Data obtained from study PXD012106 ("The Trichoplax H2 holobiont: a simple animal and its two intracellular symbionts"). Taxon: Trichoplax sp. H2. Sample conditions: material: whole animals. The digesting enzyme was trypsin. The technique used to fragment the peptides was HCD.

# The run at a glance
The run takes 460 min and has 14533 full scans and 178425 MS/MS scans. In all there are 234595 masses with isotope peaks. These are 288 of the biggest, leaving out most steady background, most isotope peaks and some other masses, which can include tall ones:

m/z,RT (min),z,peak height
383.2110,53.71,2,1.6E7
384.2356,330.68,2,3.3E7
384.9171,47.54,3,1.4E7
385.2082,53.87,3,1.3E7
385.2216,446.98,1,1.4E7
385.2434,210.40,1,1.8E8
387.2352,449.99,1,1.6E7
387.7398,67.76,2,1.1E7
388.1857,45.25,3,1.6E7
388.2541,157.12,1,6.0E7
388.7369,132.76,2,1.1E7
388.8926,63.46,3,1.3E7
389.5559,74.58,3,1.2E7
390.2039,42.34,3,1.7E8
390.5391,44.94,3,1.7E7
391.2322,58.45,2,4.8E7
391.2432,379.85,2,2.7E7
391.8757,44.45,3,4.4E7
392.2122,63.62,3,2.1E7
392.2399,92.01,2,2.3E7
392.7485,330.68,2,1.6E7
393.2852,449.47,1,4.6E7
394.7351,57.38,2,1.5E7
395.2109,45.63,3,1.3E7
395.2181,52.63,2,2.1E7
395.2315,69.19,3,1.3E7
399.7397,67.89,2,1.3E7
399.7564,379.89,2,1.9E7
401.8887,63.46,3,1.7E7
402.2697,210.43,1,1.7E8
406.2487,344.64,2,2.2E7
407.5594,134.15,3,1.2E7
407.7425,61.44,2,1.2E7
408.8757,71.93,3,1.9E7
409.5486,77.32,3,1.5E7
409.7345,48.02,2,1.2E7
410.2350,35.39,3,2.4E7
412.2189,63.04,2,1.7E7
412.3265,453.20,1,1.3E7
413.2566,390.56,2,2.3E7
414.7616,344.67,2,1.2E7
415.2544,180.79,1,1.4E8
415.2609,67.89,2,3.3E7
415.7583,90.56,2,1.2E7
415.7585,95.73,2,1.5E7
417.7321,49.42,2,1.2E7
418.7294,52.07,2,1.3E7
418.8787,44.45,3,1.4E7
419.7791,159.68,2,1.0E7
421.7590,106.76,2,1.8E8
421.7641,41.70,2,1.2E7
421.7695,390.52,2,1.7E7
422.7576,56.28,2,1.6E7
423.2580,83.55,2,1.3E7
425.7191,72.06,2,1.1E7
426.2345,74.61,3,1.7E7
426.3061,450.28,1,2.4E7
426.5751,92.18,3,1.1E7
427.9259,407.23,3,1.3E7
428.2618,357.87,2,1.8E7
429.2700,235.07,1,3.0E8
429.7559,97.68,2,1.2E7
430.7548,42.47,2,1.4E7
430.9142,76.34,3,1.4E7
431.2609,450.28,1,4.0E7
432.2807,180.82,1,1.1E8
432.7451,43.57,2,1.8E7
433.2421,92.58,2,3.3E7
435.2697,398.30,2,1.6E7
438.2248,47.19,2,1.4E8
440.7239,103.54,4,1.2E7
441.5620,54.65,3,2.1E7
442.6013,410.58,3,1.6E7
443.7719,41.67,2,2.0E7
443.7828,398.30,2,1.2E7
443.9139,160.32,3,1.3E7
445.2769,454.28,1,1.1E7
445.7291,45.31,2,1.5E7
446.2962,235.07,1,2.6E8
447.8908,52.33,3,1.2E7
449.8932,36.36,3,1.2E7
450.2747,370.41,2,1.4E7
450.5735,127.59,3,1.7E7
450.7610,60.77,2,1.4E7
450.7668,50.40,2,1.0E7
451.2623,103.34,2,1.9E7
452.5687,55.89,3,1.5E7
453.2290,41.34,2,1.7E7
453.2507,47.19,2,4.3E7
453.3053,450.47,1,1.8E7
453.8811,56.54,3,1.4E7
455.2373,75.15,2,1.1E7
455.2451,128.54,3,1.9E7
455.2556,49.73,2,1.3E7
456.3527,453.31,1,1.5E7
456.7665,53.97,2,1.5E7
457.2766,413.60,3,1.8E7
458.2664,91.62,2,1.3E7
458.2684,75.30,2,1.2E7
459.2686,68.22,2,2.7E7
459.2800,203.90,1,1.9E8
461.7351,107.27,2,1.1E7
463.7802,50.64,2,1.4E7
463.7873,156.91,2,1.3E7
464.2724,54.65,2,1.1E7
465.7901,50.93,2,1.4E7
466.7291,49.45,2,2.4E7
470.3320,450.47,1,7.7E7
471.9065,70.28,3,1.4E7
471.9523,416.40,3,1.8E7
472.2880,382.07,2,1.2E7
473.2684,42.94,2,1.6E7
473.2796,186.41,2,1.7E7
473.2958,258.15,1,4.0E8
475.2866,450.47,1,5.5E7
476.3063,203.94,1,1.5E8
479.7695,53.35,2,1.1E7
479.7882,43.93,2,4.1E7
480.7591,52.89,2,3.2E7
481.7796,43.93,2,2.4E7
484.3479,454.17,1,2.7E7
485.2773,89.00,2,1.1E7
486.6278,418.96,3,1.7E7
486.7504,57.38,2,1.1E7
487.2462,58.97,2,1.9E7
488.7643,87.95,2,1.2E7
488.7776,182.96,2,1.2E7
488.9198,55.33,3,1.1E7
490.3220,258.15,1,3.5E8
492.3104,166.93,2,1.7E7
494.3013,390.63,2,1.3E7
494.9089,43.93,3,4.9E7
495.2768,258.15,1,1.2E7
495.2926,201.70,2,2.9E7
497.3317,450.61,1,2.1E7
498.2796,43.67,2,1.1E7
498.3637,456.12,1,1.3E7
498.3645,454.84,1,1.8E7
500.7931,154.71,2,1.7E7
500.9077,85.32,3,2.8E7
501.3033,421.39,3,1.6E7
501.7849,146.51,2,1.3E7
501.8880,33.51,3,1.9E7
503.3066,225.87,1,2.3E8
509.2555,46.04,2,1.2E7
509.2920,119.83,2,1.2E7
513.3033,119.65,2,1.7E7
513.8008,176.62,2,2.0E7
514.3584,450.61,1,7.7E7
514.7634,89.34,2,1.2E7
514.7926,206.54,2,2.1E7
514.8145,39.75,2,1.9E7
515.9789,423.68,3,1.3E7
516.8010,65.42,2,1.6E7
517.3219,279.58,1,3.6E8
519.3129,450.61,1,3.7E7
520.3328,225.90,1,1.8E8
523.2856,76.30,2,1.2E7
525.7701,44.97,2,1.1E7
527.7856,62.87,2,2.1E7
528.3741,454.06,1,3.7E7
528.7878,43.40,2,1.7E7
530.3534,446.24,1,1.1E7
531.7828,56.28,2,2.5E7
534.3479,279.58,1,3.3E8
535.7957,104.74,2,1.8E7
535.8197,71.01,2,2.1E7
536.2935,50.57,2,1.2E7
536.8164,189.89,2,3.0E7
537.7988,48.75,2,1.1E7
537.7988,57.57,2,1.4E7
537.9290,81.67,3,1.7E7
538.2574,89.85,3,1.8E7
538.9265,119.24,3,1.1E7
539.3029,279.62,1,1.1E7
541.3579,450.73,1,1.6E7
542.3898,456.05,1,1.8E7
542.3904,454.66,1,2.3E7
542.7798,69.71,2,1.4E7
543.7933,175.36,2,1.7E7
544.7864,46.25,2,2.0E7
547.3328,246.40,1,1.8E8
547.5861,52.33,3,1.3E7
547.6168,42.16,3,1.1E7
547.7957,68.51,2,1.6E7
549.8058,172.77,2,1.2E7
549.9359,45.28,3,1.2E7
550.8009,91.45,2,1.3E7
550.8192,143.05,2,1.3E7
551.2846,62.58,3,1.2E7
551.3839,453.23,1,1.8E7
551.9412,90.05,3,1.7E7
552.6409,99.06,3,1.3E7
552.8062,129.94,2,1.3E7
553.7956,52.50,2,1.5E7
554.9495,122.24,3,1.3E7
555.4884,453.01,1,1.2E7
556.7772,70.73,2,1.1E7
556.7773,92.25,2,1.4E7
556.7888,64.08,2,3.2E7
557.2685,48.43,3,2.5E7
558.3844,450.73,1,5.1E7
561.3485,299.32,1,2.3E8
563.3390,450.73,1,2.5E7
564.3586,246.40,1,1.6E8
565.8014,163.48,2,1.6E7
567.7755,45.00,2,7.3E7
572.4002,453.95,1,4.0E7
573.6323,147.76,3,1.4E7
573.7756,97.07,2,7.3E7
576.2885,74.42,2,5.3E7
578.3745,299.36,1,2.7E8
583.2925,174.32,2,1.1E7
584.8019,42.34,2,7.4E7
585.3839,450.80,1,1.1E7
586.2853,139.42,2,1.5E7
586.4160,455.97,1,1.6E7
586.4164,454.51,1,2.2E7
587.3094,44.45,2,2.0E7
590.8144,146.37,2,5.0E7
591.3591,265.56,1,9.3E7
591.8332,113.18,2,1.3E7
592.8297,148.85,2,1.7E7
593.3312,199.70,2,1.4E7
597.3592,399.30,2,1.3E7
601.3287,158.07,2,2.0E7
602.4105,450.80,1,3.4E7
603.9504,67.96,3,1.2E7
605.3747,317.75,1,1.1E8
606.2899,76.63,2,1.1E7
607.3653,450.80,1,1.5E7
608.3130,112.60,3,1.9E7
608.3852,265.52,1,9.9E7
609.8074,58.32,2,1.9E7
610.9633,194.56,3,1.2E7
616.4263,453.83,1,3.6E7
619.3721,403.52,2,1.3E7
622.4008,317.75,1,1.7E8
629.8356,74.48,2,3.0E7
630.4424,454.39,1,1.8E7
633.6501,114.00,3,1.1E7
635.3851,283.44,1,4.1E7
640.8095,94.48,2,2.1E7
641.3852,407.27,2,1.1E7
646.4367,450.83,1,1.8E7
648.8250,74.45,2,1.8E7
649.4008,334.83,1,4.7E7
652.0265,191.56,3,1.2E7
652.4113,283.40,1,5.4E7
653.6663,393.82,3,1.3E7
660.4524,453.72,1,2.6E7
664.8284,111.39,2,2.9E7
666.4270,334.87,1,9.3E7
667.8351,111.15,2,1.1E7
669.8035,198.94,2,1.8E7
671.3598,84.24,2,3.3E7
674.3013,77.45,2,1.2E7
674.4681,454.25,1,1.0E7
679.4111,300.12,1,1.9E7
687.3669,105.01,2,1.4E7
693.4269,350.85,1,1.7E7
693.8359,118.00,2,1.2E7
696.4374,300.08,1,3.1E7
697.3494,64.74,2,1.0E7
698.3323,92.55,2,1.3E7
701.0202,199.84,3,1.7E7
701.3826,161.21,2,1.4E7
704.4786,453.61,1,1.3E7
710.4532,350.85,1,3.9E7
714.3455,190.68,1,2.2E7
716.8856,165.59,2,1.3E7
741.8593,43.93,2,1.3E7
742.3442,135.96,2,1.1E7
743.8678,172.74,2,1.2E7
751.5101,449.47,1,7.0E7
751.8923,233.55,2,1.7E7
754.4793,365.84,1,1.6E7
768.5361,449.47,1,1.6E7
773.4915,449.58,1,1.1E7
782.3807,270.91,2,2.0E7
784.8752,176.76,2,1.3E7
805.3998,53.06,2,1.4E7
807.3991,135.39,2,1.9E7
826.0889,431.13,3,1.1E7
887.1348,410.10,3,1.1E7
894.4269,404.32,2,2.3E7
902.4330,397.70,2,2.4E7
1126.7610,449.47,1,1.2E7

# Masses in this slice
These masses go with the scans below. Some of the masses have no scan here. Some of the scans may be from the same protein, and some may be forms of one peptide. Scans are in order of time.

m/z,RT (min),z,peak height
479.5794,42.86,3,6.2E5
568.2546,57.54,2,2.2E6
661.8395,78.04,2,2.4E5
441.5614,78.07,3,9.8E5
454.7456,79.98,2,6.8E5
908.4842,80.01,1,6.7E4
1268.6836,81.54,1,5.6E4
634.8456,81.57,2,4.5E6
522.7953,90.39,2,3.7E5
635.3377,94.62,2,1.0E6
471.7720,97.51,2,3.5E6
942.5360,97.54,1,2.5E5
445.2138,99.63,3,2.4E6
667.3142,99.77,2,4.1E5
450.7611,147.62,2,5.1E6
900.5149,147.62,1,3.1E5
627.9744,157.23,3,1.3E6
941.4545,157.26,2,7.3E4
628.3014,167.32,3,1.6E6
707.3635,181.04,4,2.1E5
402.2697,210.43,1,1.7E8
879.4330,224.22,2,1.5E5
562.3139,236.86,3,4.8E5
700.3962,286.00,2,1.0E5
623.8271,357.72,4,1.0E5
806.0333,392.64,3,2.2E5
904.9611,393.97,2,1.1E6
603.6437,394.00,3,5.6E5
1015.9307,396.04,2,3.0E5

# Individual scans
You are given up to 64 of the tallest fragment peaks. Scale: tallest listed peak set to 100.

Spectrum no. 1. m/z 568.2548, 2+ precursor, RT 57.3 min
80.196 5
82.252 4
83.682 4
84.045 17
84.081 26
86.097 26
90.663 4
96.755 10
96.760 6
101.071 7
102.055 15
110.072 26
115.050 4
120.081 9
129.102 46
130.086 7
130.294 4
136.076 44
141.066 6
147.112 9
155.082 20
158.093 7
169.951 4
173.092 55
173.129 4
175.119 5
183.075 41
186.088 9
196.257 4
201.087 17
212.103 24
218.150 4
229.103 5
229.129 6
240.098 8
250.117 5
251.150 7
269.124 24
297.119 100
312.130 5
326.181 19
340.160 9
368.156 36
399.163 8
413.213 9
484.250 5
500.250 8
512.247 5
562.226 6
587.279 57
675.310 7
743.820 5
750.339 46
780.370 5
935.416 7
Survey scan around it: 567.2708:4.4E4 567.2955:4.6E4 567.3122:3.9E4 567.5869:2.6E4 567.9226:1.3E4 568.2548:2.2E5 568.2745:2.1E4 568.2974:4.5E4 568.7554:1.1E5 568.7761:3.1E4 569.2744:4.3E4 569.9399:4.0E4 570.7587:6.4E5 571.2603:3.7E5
Putative peptide: EAGGAYSSSHLG
Estimated confidence: 99%
Explained peaks:
  84.05 E-H2O immonium
  86.10 L/I immonium
  102.06 a1
  110.07 H immonium
  115.05 GG internal
  136.08 Y immonium
  173.09 a2
  183.08 b2-H2O
  186.09 AGG internal
  201.09 b2
  240.10 b3-H2O
  251.15 HL internal
  297.12 b4-H2O
  312.13 SSH internal
  326.18 y3
  368.16 b5-H2O
  399.16 SSSH internal
  413.21 y4
  500.25 y5
  587.28 y6
  750.34 y7
  935.42 y10

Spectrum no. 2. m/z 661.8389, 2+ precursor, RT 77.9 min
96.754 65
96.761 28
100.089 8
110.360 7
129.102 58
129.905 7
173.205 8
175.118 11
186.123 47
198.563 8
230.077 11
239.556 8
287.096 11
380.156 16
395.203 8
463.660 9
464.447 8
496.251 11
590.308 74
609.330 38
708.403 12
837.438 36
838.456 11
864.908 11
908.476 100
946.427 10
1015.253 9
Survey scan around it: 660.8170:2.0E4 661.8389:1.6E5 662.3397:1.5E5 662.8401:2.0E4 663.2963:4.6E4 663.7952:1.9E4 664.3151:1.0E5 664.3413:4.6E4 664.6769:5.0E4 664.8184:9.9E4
Putative peptide: DNGKAEVITGYR
Estimated confidence: 99%
Explained peaks:
  175.12 y1
  230.08 b2
  287.10 b3
  395.20 y3
  496.25 y4
  609.33 y5
  708.40 y6
  837.44 y7
  908.48 y8

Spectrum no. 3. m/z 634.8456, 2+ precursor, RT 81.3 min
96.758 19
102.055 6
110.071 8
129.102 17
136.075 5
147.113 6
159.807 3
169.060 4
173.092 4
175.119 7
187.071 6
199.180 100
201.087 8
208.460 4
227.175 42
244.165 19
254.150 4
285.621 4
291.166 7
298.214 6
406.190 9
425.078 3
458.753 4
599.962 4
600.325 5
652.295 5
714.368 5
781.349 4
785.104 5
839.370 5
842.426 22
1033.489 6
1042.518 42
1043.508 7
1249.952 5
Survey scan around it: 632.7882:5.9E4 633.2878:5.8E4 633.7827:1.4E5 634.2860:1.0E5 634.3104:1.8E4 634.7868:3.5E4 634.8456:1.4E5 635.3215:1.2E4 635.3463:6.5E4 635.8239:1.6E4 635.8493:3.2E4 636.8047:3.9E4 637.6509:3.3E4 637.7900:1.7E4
Putative peptide: IIAEGANGPTTPK
Estimated confidence: 99%
Explained peaks:
  102.06 E immonium
  129.10 y1-H2O
  147.11 y1
  169.06 EG-H2O internal
  173.09 AE-CO internal
  187.07 EG internal
  199.18 a2
  201.09 AE internal
  227.18 b2
  244.17 y2
  298.21 b3
  600.33 y6
  714.37 y7
  842.43 y9
  1042.52 y11

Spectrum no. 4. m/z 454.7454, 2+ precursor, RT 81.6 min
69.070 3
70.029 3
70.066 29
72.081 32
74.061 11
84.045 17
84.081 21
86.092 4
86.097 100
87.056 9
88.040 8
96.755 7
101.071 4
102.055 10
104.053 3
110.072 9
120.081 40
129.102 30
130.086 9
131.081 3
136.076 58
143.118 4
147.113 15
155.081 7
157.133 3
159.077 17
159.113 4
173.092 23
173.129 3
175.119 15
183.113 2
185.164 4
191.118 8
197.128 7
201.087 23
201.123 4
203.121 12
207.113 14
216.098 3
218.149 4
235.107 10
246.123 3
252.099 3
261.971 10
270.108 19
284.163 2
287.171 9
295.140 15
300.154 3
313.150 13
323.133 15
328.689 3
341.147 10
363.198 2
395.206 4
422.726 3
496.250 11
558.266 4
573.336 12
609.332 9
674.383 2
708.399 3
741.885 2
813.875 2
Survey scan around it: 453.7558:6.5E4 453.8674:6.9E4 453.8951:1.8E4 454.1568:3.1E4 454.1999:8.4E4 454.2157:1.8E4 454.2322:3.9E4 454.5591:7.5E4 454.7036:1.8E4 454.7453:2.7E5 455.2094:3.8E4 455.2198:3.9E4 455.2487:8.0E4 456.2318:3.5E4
Compared with scan 2, the neutral mass is about 414.19 Da lighter. Recurring here: scan 2's y1, y3, y4, y5 and y6.
Putative peptide: AEVITGYR
Estimated confidence: 95%
Explained peaks:
  72.08 V immonium
  74.06 T immonium
  84.05 E-H2O immonium
  86.10 L/I immonium
  102.06 E immonium
  136.08 Y immonium
  173.09 a2
  175.12 y1
  201.09 b2
  300.15 b3
  395.21 y3
  496.25 y4
  609.33 y5
  708.40 y6

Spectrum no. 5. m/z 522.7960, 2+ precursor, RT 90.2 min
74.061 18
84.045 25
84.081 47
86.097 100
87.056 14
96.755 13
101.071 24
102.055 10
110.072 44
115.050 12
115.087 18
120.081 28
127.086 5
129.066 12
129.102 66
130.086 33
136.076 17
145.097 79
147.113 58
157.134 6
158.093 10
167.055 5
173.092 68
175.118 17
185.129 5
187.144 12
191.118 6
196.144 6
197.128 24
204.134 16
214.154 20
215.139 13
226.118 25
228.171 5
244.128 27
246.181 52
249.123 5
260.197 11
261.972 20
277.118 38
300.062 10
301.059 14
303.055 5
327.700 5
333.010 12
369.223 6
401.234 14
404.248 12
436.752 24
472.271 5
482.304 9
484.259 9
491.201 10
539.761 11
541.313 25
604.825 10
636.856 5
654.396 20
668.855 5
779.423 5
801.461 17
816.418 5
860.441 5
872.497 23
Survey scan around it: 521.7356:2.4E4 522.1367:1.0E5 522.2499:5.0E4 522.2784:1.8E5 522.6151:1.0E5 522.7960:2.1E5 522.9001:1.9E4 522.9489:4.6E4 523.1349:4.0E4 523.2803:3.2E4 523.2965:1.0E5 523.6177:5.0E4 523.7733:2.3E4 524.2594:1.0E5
Putative peptide: TAAFIHSIGK
Estimated confidence: 99%
Explained peaks:
  74.06 a1
  84.08 K-NH3 immonium
  86.10 L/I immonium
  110.07 H immonium
  120.08 F immonium
  129.10 y1-H2O
  130.09 y1-NH3
  145.10 a2
  147.11 y1
  173.09 b2
  204.13 y2
  226.12 b3-H2O
  244.13 b3
  327.70 y6(2+)
  401.23 y7(2+)
  404.25 y4
  436.75 y8(2+)
  472.27 y9(2+)
  541.31 y5
  654.40 y6
  801.46 y7
  872.50 y8

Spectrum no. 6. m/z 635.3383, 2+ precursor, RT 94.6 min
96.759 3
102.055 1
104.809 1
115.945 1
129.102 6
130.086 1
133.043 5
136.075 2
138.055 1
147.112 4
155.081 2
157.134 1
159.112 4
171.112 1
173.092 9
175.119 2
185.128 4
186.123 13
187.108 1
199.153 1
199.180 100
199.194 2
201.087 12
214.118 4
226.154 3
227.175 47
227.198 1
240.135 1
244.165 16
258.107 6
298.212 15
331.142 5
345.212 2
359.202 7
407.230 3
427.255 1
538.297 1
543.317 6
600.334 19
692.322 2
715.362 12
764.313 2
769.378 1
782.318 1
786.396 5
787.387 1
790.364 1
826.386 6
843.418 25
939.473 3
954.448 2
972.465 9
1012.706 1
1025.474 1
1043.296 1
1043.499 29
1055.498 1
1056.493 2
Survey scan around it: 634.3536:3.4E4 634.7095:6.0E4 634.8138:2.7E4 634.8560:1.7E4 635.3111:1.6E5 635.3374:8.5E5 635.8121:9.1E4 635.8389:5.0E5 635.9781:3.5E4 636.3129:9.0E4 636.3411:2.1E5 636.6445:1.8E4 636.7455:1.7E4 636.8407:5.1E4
Against scan 3, this peptide measures about 0.99 Da heavier. Recurring here: that scan's b2, b3, y1, y2 and y6. Moved by the same mass: that scan's y7 to 715.36, y9 to 843.42, y11 to 1043.50.
Putative peptide: IIAEGAN[Deamidated]GPTTPK
Estimated confidence: 99%
Explained peaks:
  102.06 E immonium
  129.10 y1-H2O
  130.09 y1-NH3
  147.11 y1
  155.08 GP internal
  157.13 IA-CO internal
  173.09 AE-CO internal
  185.13 IA internal
  199.18 a2
  201.09 AE internal
  226.15 y2-H2O
  227.18 b2
  244.17 y2
  258.11 AEG internal
  298.21 b3
  345.21 y3
  427.26 b4
  543.32 y5
  600.33 y6
  715.36 y7
  769.38 y8-NH3
  786.40 y8
  826.39 y9-NH3
  843.42 y9
  954.45 y10-H2O
  972.47 y10
  1043.50 y11

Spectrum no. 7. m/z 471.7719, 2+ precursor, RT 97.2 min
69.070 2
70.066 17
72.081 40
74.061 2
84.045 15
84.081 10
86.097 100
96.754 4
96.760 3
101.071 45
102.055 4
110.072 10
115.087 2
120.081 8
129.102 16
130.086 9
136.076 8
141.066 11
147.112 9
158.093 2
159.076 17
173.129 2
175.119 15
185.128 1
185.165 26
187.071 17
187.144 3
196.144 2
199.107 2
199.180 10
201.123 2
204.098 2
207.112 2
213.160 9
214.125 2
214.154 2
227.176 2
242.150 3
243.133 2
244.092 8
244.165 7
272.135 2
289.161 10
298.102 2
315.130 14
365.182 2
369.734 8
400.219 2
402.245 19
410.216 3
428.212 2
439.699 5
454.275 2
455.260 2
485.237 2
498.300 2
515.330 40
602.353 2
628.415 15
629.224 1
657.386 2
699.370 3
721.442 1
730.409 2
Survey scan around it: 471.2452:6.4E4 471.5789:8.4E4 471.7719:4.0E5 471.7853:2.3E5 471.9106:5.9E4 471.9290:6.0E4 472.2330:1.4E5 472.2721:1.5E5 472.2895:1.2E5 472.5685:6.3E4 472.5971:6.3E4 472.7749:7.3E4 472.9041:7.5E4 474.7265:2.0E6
Putative peptide: ADQILINR
Estimated confidence: 99%
Explained peaks:
  84.05 Q-NH3 immonium
  86.10 L/I immonium
  101.07 Q immonium
  158.09 y1-NH3
  159.08 a2
  175.12 y1
  187.07 b2
  199.18 IL-CO internal
  214.15 QI-CO internal
  227.18 IL internal
  242.15 QI internal
  244.09 DQ internal
  272.14 y2-NH3
  289.16 y2
  298.10 b3-NH3
  315.13 b3
  400.22 a4
  402.25 y3
  428.21 b4
  498.30 y4-NH3
  515.33 y4
  628.42 y5

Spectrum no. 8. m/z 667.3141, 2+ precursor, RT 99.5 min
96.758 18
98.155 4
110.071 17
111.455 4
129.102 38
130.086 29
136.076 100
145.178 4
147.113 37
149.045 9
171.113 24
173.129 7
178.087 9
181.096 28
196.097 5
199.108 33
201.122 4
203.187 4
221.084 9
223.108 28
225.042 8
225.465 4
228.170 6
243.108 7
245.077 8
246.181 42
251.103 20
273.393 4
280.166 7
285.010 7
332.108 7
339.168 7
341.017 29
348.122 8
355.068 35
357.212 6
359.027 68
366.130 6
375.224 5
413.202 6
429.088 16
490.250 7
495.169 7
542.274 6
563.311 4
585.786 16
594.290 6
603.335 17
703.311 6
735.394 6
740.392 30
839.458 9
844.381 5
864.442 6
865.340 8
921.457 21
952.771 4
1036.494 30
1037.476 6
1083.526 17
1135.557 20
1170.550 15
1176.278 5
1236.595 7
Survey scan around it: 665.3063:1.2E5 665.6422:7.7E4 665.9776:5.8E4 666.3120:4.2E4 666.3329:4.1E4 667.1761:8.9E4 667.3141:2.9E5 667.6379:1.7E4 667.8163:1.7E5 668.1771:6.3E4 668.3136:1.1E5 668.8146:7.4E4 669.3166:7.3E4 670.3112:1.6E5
Putative peptide: YSDEVHLDEVK
Estimated confidence: 99%
Explained peaks:
  110.07 H immonium
  129.10 y1-H2O
  130.09 y1-NH3
  136.08 Y immonium
  147.11 y1
  223.11 a2
  228.17 y2-H2O
  245.08 DE internal
  246.18 y2
  251.10 b2
  332.11 SDE internal
  348.12 b3-H2O
  357.21 y3-H2O
  366.13 b3
  375.22 y3
  490.25 y4
  495.17 b4
  542.27 y9(2+)
  585.79 y10(2+)
  603.34 y5
  740.39 y6
  839.46 y7
  844.38 b7
  1083.53 y9
  1170.55 y10

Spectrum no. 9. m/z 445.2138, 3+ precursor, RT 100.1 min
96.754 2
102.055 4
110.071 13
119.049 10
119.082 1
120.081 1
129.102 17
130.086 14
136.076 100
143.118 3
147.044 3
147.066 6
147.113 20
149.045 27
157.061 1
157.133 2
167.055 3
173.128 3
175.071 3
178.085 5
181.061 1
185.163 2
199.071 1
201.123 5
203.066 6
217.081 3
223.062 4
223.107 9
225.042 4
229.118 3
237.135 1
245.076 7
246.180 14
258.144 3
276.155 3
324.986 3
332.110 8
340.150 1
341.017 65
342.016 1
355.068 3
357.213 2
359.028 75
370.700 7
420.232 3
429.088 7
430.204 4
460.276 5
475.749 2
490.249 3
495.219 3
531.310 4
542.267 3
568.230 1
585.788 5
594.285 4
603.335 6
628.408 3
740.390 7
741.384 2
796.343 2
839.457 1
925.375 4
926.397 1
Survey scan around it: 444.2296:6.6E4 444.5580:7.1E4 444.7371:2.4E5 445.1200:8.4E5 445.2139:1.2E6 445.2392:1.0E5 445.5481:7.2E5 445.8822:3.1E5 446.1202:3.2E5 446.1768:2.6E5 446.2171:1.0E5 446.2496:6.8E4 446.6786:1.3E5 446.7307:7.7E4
The same neutral mass as scan 8, at another charge. Recurring here: scan 8's y1, y2, y4, y5, y6, y7, y9(2+) and y10(2+).
Putative peptide: YSDEVHLDEVK
Estimated confidence: 99%
Explained peaks:
  102.06 E immonium
  110.07 H immonium
  129.10 y1-H2O
  130.09 y1-NH3
  136.08 Y immonium
  147.11 y1
  223.11 a2
  246.18 y2
  332.11 SDE internal
  357.21 y3-H2O
  370.70 y6(2+)
  420.23 y7(2+)
  475.75 y8-H2O(2+)
  490.25 y4
  495.22 HLDE internal
  542.27 y9(2+)
  585.79 y10(2+)
  603.34 y5
  740.39 y6
  839.46 y7

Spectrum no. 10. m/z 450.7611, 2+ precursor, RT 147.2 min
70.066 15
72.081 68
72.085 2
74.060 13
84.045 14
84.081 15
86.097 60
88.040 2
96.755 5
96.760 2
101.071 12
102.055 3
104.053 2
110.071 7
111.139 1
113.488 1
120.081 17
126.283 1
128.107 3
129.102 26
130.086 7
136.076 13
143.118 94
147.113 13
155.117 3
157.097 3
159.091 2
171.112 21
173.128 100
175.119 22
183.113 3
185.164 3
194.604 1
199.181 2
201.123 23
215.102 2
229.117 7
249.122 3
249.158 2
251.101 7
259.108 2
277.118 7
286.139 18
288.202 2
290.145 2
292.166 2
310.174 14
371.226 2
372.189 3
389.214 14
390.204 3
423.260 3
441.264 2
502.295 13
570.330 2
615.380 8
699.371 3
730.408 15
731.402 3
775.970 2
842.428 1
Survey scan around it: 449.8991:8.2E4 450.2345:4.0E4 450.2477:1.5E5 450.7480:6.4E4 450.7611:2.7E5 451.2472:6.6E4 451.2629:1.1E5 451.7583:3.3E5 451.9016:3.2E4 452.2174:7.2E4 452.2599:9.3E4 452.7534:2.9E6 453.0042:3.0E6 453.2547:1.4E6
Putative peptide: AVDLLVDR
Estimated confidence: 99%
Explained peaks:
  72.08 V immonium
  86.10 L/I immonium
  88.04 D immonium
  143.12 a2
  171.11 b2
  175.12 y1
  201.12 DL-CO internal
  215.10 VD internal
  229.12 DL internal
  286.14 b3
  290.15 y2
  372.19 y3-NH3
  389.21 y3
  502.30 y4
  615.38 y5
  730.41 y6

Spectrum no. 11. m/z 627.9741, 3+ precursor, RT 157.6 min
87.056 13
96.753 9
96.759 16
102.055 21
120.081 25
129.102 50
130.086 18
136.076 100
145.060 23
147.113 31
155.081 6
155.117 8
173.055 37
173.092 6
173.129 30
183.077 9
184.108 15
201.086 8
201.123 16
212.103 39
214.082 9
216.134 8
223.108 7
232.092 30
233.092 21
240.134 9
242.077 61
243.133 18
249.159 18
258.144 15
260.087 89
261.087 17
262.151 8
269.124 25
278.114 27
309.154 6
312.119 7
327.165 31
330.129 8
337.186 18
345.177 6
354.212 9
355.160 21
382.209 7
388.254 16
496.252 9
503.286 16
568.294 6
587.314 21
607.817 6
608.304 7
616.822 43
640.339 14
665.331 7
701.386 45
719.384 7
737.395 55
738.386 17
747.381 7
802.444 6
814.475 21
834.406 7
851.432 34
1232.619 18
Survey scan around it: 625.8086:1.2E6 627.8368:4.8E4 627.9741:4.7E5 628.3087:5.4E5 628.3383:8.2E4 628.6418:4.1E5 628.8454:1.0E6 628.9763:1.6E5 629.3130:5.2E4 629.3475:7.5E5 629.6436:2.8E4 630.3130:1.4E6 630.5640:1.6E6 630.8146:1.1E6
Putative peptide: DGSIYNPNGINPHDLQK
Estimated confidence: 99%
Explained peaks:
  87.06 N immonium
  129.10 y1-H2O
  130.09 y1-NH3
  136.08 Y immonium
  145.06 a2
  147.11 y1
  173.06 b2
  173.13 SI-CO internal
  184.11 NP-CO internal
  201.12 SI internal
  212.10 NP internal
  232.09 a3
  242.08 b3-H2O
  258.14 y2-NH3
  260.09 b3
  269.12 PNG internal
  278.11 YN internal
  355.16 b4-H2O
  382.21 PNGI internal
  388.25 y3
  496.25 PNGIN internal
  503.29 y4
  568.29 y10(2+)
  607.82 y11-H2O(2+)
  608.30 y11-NH3(2+)
  616.82 y11(2+)
  640.34 y5
  665.33 y12-NH3(2+)
  719.38 y6-H2O
  737.40 y6
  834.41 y7-NH3
  851.43 y7

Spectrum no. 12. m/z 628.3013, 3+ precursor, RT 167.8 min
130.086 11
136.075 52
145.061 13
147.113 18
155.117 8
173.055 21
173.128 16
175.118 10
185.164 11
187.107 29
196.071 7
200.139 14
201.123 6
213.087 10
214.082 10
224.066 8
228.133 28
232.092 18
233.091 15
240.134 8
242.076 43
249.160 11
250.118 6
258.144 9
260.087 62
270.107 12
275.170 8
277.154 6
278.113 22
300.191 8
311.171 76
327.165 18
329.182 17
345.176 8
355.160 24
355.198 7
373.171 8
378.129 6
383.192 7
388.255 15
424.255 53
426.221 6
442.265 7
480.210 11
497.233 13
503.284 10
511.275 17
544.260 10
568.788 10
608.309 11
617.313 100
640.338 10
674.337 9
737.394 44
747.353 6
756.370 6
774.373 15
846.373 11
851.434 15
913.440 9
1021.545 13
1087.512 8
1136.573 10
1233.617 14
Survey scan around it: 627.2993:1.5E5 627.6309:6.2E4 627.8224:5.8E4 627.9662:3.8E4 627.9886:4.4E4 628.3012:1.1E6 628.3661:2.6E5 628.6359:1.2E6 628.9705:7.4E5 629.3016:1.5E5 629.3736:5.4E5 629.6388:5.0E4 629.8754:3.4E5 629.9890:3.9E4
Against scan 11, this peptide measures about 0.98 Da heavier. Shared peaks include that scan's b2, b3, y1, y3, y4, y5, y6 and y7. Moved by the same mass, divided by the ion's charge: that scan's y10(2+) to 568.79, y11(2+) to 617.31.
Putative peptide: DGSIYNPN[Deamidated]GINPHDLQK
Estimated confidence: 99%
Explained peaks:
  130.09 y1-NH3
  136.08 Y immonium
  145.06 a2
  147.11 y1
  173.06 b2
  173.13 SI-CO internal
  200.14 IN-CO internal
  201.12 SI internal
  213.09 PN[Deamidated] internal
  228.13 IN internal
  232.09 a3
  242.08 b3-H2O
  249.16 IY-CO internal
  250.12 YN-CO internal
  258.14 y2-NH3
  260.09 b3
  270.11 PN[Deamidated]G internal
  275.17 y2
  277.15 IY internal
  278.11 YN internal
  345.18 a4
  355.16 b4-H2O
  373.17 b4
  383.19 PN[Deamidated]GI internal
  388.26 y3
  426.22 y7(2+)
  497.23 PN[Deamidated]GIN internal
  503.28 y4
  511.28 y9(2+)
  568.79 y10(2+)
  608.31 y11-H2O(2+)
  617.31 y11(2+)
  640.34 y5
  674.34 y12(2+)
  737.39 y6
  747.35 y13-NH3(2+)
  851.43 y7
  1021.55 y9
  1136.57 y10
  1233.62 y11

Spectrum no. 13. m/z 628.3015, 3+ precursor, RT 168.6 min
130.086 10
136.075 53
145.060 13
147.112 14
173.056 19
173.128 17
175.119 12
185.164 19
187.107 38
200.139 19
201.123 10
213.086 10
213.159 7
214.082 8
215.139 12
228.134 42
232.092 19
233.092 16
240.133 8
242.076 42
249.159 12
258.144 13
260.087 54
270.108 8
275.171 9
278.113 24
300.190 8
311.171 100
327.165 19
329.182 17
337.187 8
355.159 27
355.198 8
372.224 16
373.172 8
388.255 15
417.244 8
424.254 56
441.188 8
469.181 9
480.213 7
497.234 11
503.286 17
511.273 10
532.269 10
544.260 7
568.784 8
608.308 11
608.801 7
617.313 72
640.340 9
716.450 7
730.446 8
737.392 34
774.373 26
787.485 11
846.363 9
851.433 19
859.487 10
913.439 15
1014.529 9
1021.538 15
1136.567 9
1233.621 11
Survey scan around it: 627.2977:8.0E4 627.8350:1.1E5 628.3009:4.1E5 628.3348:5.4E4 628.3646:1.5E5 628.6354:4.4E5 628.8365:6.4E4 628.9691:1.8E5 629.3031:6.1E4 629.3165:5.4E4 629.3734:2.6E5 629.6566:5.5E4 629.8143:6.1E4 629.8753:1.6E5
Same precursor as scan 12. Shared peaks include scan 12's y6, y7, y9, y9(2+), y10, y10(2+), y11 and y11(2+).
Putative peptide: DGSIYNPN[Deamidated]GINPHDLQK
Estimated confidence: 99%
Explained peaks:
  130.09 y1-NH3
  136.08 Y immonium
  145.06 a2
  147.11 y1
  173.06 b2
  173.13 SI-CO internal
  200.14 IN-CO internal
  201.12 SI internal
  213.09 PN[Deamidated] internal
  228.13 IN internal
  232.09 a3
  242.08 b3-H2O
  258.14 y2-NH3
  260.09 b3
  270.11 PN[Deamidated]G internal
  275.17 y2
  278.11 YN internal
  355.16 b4-H2O
  373.17 b4
  388.26 y3
  497.23 PN[Deamidated]GIN internal
  503.29 y4
  511.27 y9(2+)
  568.78 y10(2+)
  608.31 y11-H2O(2+)
  608.80 y11-NH3(2+)
  617.31 y11(2+)
  640.34 y5
  737.39 y6
  851.43 y7
  1021.54 y9
  1136.57 y10
  1233.62 y11

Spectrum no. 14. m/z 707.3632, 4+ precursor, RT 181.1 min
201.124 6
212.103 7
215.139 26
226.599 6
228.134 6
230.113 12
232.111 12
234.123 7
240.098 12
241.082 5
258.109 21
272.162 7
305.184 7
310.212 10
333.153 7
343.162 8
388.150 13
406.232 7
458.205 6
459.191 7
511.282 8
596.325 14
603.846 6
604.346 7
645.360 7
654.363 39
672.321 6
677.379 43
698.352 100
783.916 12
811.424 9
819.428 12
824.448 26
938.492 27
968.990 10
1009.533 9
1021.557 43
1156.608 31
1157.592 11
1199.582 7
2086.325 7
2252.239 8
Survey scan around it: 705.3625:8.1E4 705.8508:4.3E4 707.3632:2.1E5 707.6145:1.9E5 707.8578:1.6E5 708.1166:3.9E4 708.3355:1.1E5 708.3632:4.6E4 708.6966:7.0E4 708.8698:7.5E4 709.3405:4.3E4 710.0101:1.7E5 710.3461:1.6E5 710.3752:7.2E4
Putative peptide: LTLGYNDLNANAC[Carbamidomethyl]VTGKPISQGGIHGR
Estimated confidence: 90%
Explained peaks:
  215.14 b2
  228.13 GGI internal
  272.16 TLG internal
  310.21 b3-H2O
  343.16 NDL internal
  511.28 y10(2+)
  596.33 y6
  603.85 y12(2+)
  604.35 y12(2+)+i
  645.36 y13-H2O(2+)
  654.36 y13(2+)
  783.92 y15(2+)
  811.42 y8
  819.43 y16(2+)
  968.99 y19(2+)
  1021.56 y10

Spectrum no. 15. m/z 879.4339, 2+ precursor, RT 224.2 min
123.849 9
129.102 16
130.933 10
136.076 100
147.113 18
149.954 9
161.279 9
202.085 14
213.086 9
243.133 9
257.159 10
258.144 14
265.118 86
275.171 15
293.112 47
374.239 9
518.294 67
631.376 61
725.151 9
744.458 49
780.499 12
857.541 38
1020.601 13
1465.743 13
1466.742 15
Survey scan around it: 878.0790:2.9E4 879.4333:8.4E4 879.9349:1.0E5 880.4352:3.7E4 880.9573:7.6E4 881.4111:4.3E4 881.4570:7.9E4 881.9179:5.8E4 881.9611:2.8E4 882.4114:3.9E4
Putative peptide: YEEDSNYLLLGSVQK
Estimated confidence: 99%
Explained peaks:
  129.10 y1-H2O
  136.08 Y immonium
  147.11 y1
  257.16 y2-H2O
  258.14 y2-NH3
  265.12 a2
  275.17 y2
  293.11 b2
  374.24 y3
  518.29 y5
  631.38 y6
  744.46 y7
  857.54 y8
  1020.60 y9
  1465.74 y13
  1466.74 y13+i

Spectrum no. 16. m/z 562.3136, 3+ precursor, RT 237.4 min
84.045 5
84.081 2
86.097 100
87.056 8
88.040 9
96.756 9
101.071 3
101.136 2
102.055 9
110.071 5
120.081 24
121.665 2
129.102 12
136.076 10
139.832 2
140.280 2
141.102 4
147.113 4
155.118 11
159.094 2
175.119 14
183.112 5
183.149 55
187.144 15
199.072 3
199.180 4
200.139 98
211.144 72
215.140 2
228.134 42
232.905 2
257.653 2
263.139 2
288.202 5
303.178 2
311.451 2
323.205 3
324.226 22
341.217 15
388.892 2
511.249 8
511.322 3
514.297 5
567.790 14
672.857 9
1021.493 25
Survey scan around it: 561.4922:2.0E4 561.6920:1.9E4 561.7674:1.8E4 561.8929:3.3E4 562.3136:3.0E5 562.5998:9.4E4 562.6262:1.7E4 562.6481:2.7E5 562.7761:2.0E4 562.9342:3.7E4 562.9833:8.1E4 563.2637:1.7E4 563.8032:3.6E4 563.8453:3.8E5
Putative peptide: NILPILPSEEFKER
Estimated confidence: 90%
Explained peaks:
  84.05 E-H2O immonium
  84.08 K-NH3 immonium
  86.10 L/I immonium
  87.06 a1
  102.06 E immonium
  120.08 F immonium
  175.12 y1
  183.15 LP-CO internal
  200.14 a2
  211.14 LP internal
  228.13 b2
  323.21 b3-H2O
  324.23 ILP internal
  341.22 b3
  511.25 y8(2+)
  567.79 y9(2+)
  672.86 y11(2+)
  1021.49 y8

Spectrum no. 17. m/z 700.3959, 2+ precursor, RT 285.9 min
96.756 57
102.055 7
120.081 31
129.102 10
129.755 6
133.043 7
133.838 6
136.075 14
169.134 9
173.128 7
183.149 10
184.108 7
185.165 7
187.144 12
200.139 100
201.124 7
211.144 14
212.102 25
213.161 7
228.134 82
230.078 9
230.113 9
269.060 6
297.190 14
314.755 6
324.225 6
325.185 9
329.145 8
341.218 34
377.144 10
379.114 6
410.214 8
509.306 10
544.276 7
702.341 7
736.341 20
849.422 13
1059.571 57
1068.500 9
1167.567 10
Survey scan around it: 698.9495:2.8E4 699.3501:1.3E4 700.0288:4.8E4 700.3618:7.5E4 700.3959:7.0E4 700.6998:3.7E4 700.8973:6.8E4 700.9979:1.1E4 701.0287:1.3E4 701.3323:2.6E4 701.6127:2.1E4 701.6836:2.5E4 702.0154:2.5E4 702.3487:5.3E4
Putative peptide: NILPILPSEEFK
Estimated confidence: 90%
Explained peaks:
  102.06 E immonium
  120.08 F immonium
  129.10 y1-H2O
  183.15 LP-CO internal
  200.14 a2
  211.14 LP internal
  228.13 b2
  324.23 ILP internal
  341.22 b3
  1059.57 y9

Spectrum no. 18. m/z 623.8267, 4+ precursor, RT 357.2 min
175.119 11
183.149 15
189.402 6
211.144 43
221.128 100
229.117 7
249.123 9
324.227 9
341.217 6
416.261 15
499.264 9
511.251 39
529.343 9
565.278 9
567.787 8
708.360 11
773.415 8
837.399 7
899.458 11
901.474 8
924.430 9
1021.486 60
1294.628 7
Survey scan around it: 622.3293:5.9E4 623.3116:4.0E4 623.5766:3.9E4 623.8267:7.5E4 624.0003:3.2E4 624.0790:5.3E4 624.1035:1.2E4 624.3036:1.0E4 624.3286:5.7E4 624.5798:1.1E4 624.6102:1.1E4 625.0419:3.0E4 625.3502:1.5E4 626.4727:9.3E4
Putative peptide: TFTEN[Deamidated]GRNILPILPSEEFKER selected as M+1
Estimated confidence: 75%
Runners-up: TFTENGRN[Deamidated]ILPILPSEEFKER selected as M+1 [15%]
Explained peaks for the leading candidate:
  175.12 y1
  221.13 a2
  249.12 b2
  324.23 ILP internal
  341.22 NIL internal
  511.25 y8(2+)
  565.28 b10-H2O(2+)
  567.79 y9(2+)
  708.36 y5
  837.40 y6
  924.43 y7
  1021.49 y8

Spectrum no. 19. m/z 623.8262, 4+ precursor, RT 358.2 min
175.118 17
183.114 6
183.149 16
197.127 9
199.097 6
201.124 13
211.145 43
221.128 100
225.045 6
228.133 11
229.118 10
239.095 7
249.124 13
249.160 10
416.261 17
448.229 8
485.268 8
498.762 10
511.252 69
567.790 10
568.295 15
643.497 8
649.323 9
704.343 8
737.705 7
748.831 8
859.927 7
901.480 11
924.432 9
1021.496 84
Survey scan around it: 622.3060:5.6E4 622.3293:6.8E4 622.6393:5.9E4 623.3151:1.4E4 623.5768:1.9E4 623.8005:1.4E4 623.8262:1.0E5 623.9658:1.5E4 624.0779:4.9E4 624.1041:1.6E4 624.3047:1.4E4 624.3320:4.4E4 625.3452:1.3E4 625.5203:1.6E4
Putative peptide: TFTEN[Deamidated]GRNILPILPSEEFKER selected as M+1
Estimated confidence: 75%
Runners-up: TFTENGRN[Deamidated]ILPILPSEEFKER selected as M+1 [15%]
Explained peaks for the leading candidate:
  175.12 y1
  183.15 LP-CO internal
  211.15 LP internal
  221.13 a2
  228.13 NI internal
  249.12 b2
  511.25 y8(2+)
  567.79 y9(2+)
  568.30 y9(2+)+i
  924.43 y7
  1021.50 y8

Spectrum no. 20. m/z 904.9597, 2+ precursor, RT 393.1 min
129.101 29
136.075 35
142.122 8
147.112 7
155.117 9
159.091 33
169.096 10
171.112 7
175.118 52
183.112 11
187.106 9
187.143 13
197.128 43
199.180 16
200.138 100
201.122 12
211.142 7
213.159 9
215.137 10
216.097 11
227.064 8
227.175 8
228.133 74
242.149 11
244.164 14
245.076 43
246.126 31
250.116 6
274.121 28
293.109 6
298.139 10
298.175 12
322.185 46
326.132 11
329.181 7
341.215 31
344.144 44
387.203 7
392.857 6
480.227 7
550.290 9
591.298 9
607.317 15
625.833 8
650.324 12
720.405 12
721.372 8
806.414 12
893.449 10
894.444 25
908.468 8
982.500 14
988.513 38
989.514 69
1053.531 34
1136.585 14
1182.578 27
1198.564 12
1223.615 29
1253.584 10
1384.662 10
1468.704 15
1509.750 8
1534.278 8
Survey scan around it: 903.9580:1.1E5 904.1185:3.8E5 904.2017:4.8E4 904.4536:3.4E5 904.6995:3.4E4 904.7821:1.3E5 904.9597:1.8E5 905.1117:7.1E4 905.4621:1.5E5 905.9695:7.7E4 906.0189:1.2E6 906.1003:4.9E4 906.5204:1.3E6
Putative peptide: NIINTAEAFDLGLDFR
Estimated confidence: 99%
Explained peaks:
  175.12 y1
  200.14 a2
  228.13 b2
  322.19 y2
  329.18 INT internal
  341.22 b3
  550.29 y4
  607.32 y5
  720.41 y6
  982.50 y8
  1053.53 y9
  1182.58 y10
  1468.70 y13

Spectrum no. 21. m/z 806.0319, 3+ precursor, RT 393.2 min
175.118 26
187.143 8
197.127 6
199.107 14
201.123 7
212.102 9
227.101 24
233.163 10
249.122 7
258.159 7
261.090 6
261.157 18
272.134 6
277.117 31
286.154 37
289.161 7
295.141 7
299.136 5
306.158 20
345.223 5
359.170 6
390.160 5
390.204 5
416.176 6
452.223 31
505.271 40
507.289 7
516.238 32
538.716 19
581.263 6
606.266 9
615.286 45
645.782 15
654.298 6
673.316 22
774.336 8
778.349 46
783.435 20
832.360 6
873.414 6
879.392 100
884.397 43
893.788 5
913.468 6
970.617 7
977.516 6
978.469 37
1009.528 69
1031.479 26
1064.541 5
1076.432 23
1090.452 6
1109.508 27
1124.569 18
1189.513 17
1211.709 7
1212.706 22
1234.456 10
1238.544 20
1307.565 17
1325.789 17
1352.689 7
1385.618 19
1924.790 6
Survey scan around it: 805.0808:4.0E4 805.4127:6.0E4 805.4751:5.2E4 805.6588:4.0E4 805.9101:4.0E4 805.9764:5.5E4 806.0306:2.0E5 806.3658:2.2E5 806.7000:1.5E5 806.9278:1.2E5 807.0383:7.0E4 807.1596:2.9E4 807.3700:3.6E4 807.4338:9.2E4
Putative peptide: SAVKGDDPNFFEMVTYYYNR
Estimated confidence: 99%
Explained peaks:
  175.12 y1
  201.12 VT internal
  212.10 PN internal
  249.12 FE-CO internal
  261.09 EM internal
  272.13 y2-NH3
  277.12 FE internal
  289.16 y2
  295.14 FF internal
  359.17 PNF internal
  416.18 KGDD internal
  452.22 y3
  516.24 b10(2+)
  581.26 b11-NH3(2+)
  615.29 y4
  645.78 b12-NH3(2+)
  654.30 b12(2+)
  673.32 b7
  778.35 y5
  879.39 y6
  884.40 b9
  978.47 y7
  1031.48 b10
  1109.51 y8
  1238.54 y9
  1307.57 b12
  1385.62 y10

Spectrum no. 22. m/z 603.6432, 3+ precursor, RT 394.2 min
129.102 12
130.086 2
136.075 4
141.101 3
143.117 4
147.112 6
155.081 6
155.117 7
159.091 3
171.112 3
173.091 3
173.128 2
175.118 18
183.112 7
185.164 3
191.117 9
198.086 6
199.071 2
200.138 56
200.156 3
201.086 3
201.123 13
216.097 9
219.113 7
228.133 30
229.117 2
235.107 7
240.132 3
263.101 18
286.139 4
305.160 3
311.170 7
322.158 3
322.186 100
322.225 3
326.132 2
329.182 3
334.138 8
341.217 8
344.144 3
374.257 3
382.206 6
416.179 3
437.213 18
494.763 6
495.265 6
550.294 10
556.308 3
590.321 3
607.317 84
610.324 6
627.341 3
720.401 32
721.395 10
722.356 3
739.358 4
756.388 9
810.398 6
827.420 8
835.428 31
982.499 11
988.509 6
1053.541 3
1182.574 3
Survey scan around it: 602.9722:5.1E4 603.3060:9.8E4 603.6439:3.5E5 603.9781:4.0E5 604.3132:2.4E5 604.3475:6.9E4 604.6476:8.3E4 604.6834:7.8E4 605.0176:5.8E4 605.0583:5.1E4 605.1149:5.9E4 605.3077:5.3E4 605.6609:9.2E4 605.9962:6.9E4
The same neutral mass as scan 20, at another charge. Shared peaks include that scan's y1, y2, y4, y5, y6, y8, y9 and y10.
Putative peptide: NIINTAEAFDLGLDFR
Estimated confidence: 99%
Explained peaks:
  143.12 LG-CO internal
  155.08 TA-H2O internal
  171.11 LG internal
  173.09 TA internal
  175.12 y1
  198.09 NT-H2O internal
  200.14 a2
  201.09 AE internal
  201.12 DL-CO internal
  216.10 NT internal
  219.11 y3(2+)
  228.13 b2
  229.12 DL internal
  235.11 FD-CO internal
  263.10 FD internal
  286.14 DLG internal
  305.16 y2-NH3
  311.17 INT-H2O internal
  322.19 y2
  329.18 INT internal
  334.14 AFD internal
  341.22 b3
  416.18 NTAE internal
  437.21 y3
  550.29 y4
  556.31 b5
  607.32 y5
  627.34 b6
  720.40 y6
  739.36 b7-NH3
  756.39 b7
  810.40 b8-NH3
  827.42 b8
  835.43 y7
  982.50 y8
  1053.54 y9
  1182.57 y10

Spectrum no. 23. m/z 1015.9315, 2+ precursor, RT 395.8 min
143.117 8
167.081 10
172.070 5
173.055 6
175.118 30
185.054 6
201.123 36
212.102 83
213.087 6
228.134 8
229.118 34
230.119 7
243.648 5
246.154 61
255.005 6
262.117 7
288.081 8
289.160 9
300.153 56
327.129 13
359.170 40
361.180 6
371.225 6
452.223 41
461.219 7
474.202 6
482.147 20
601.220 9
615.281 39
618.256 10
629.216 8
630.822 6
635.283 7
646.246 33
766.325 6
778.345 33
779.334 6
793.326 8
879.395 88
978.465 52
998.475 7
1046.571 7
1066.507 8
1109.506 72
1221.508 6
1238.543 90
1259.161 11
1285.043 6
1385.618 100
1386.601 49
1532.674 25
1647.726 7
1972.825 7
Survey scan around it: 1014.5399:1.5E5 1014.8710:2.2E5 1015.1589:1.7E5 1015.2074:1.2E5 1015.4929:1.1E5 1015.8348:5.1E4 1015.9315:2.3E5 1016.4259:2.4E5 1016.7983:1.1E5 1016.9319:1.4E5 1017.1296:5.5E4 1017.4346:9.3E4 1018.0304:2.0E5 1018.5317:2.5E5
Compared with scan 21, the neutral mass is about 385.23 Da lighter. Recurring here: scan 21's y3, y4, y5, y6, y7, y8, y9 and y10. Moved by the same mass: scan 21's b10 to 646.25 (b6 here).
Putative peptide: GDDPNFFEMVTYYYNR
Estimated confidence: 99%
Explained peaks:
  173.06 b2
  175.12 y1
  201.12 VT internal
  212.10 PN internal
  213.09 DP internal
  262.12 NF internal
  288.08 b3
  289.16 y2
  327.13 YY internal
  359.17 PNF internal
  452.22 y3
  482.15 b5-NH3
  615.28 y4
  629.22 b6-NH3
  635.28 PNFFE internal
  646.25 b6
  778.35 y5
  879.40 y6
  978.47 y7
  1109.51 y8
  1221.51 y9-NH3
  1238.54 y9
  1385.62 y10
  1532.67 y11

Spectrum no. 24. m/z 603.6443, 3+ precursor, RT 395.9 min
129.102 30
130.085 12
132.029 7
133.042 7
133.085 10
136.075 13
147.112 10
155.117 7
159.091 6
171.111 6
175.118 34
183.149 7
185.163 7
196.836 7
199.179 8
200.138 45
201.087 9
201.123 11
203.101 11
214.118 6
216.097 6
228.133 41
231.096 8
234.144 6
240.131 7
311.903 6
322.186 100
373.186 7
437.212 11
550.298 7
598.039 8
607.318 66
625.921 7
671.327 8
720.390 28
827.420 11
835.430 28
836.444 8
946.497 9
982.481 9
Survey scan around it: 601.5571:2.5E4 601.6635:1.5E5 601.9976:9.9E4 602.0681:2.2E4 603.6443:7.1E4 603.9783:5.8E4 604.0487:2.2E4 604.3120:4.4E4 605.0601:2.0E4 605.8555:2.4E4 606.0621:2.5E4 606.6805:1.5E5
Same precursor as scan 22, but 2 min later. Shared peaks include scan 22's y1, y2, y3, y4, y5, y6, y7 and y8.
Putative peptide: NIINTAEAFDLGLDFR
Estimated confidence: 99%
Explained peaks:
  171.11 LG internal
  175.12 y1
  200.14 a2
  201.09 AE internal
  216.10 NT internal
  228.13 b2
  322.19 y2
  437.21 y3
  550.30 y4
  607.32 y5
  720.39 y6
  827.42 b8
  835.43 y7
  982.48 y8

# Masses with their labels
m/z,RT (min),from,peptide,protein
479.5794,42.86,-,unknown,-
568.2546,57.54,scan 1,EAGGAYSSSHLG,Glutamate dehydrogenase (B3SB32)
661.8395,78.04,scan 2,DNGKAEVITGYR,Glutamate dehydrogenase (B3SB32)
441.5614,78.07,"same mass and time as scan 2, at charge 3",DNGKAEVITGYR,Glutamate dehydrogenase (B3SB32)
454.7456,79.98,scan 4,AEVITGYR,Glutamate dehydrogenase (B3SB32)
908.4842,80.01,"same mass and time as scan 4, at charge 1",AEVITGYR,Glutamate dehydrogenase (B3SB32)
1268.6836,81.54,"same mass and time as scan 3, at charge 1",IIAEGANGPTTPK,Glutamate dehydrogenase (B3SB32)
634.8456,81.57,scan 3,IIAEGANGPTTPK,Glutamate dehydrogenase (B3SB32)
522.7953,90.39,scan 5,TAAFIHSIGK,Glutamate dehydrogenase (B3SB32)
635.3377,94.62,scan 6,IIAEGAN[Deamidated]GPTTPK,Glutamate dehydrogenase (B3SB32)
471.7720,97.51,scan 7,ADQILINR,Glutamate dehydrogenase (B3SB32)
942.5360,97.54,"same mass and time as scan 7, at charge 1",ADQILINR,Glutamate dehydrogenase (B3SB32)
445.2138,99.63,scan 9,YSDEVHLDEVK,Glutamate dehydrogenase (B3SB32)
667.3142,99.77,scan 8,YSDEVHLDEVK,Glutamate dehydrogenase (B3SB32)
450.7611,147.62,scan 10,AVDLLVDR,Glutamate dehydrogenase (B3SB32)
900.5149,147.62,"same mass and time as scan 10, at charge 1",AVDLLVDR,Glutamate dehydrogenase (B3SB32)
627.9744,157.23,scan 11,DGSIYNPNGINPHDLQK,Glutamate dehydrogenase (B3SB32)
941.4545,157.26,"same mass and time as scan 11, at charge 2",DGSIYNPNGINPHDLQK,Glutamate dehydrogenase (B3SB32)
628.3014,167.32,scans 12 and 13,DGSIYNPN[Deamidated]GINPHDLQK,Glutamate dehydrogenase (B3SB32)
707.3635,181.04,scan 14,LTLGYNDLNANAC[Carbamidomethyl]VTGKPISQGGIHGR,Glutamate dehydrogenase (B3SB32)
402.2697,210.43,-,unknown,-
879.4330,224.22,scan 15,YEEDSNYLLLGSVQK,Glutamate dehydrogenase (B3SB32)
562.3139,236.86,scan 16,NILPILPSEEFKER,Glutamate dehydrogenase (B3SB32)
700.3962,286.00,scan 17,NILPILPSEEFK,Glutamate dehydrogenase (B3SB32)
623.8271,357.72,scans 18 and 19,TFTEN[Deamidated]GRNILPILPSEEFKER selected as M+1 (uncertain),Glutamate dehydrogenase (B3SB32)
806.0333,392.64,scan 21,SAVKGDDPNFFEMVTYYYNR,Glutamate dehydrogenase (B3SB32)
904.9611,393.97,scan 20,NIINTAEAFDLGLDFR,Glutamate dehydrogenase (B3SB32)
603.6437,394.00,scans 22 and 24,NIINTAEAFDLGLDFR,Glutamate dehydrogenase (B3SB32)
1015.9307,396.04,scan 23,GDDPNFFEMVTYYYNR,Glutamate dehydrogenase (B3SB32)

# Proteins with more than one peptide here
- Scans 1, 2, 3, 4, 5, 6, 7, 8, 9, 10, 11, 12, 13, 14, 15, 16, 17, 18, 19, 20, 21, 22, 23 and 24: 17 peptides of Glutamate dehydrogenase (TRIADDRAFT_36699, B3SB32, Trichoplax adhaerens). These scans cover residues 5-32, 76-87, 103-113, 193-219, 285-301, 351-371, 409-423, 428-448, 472-497 and 504-515 of its 515 residues.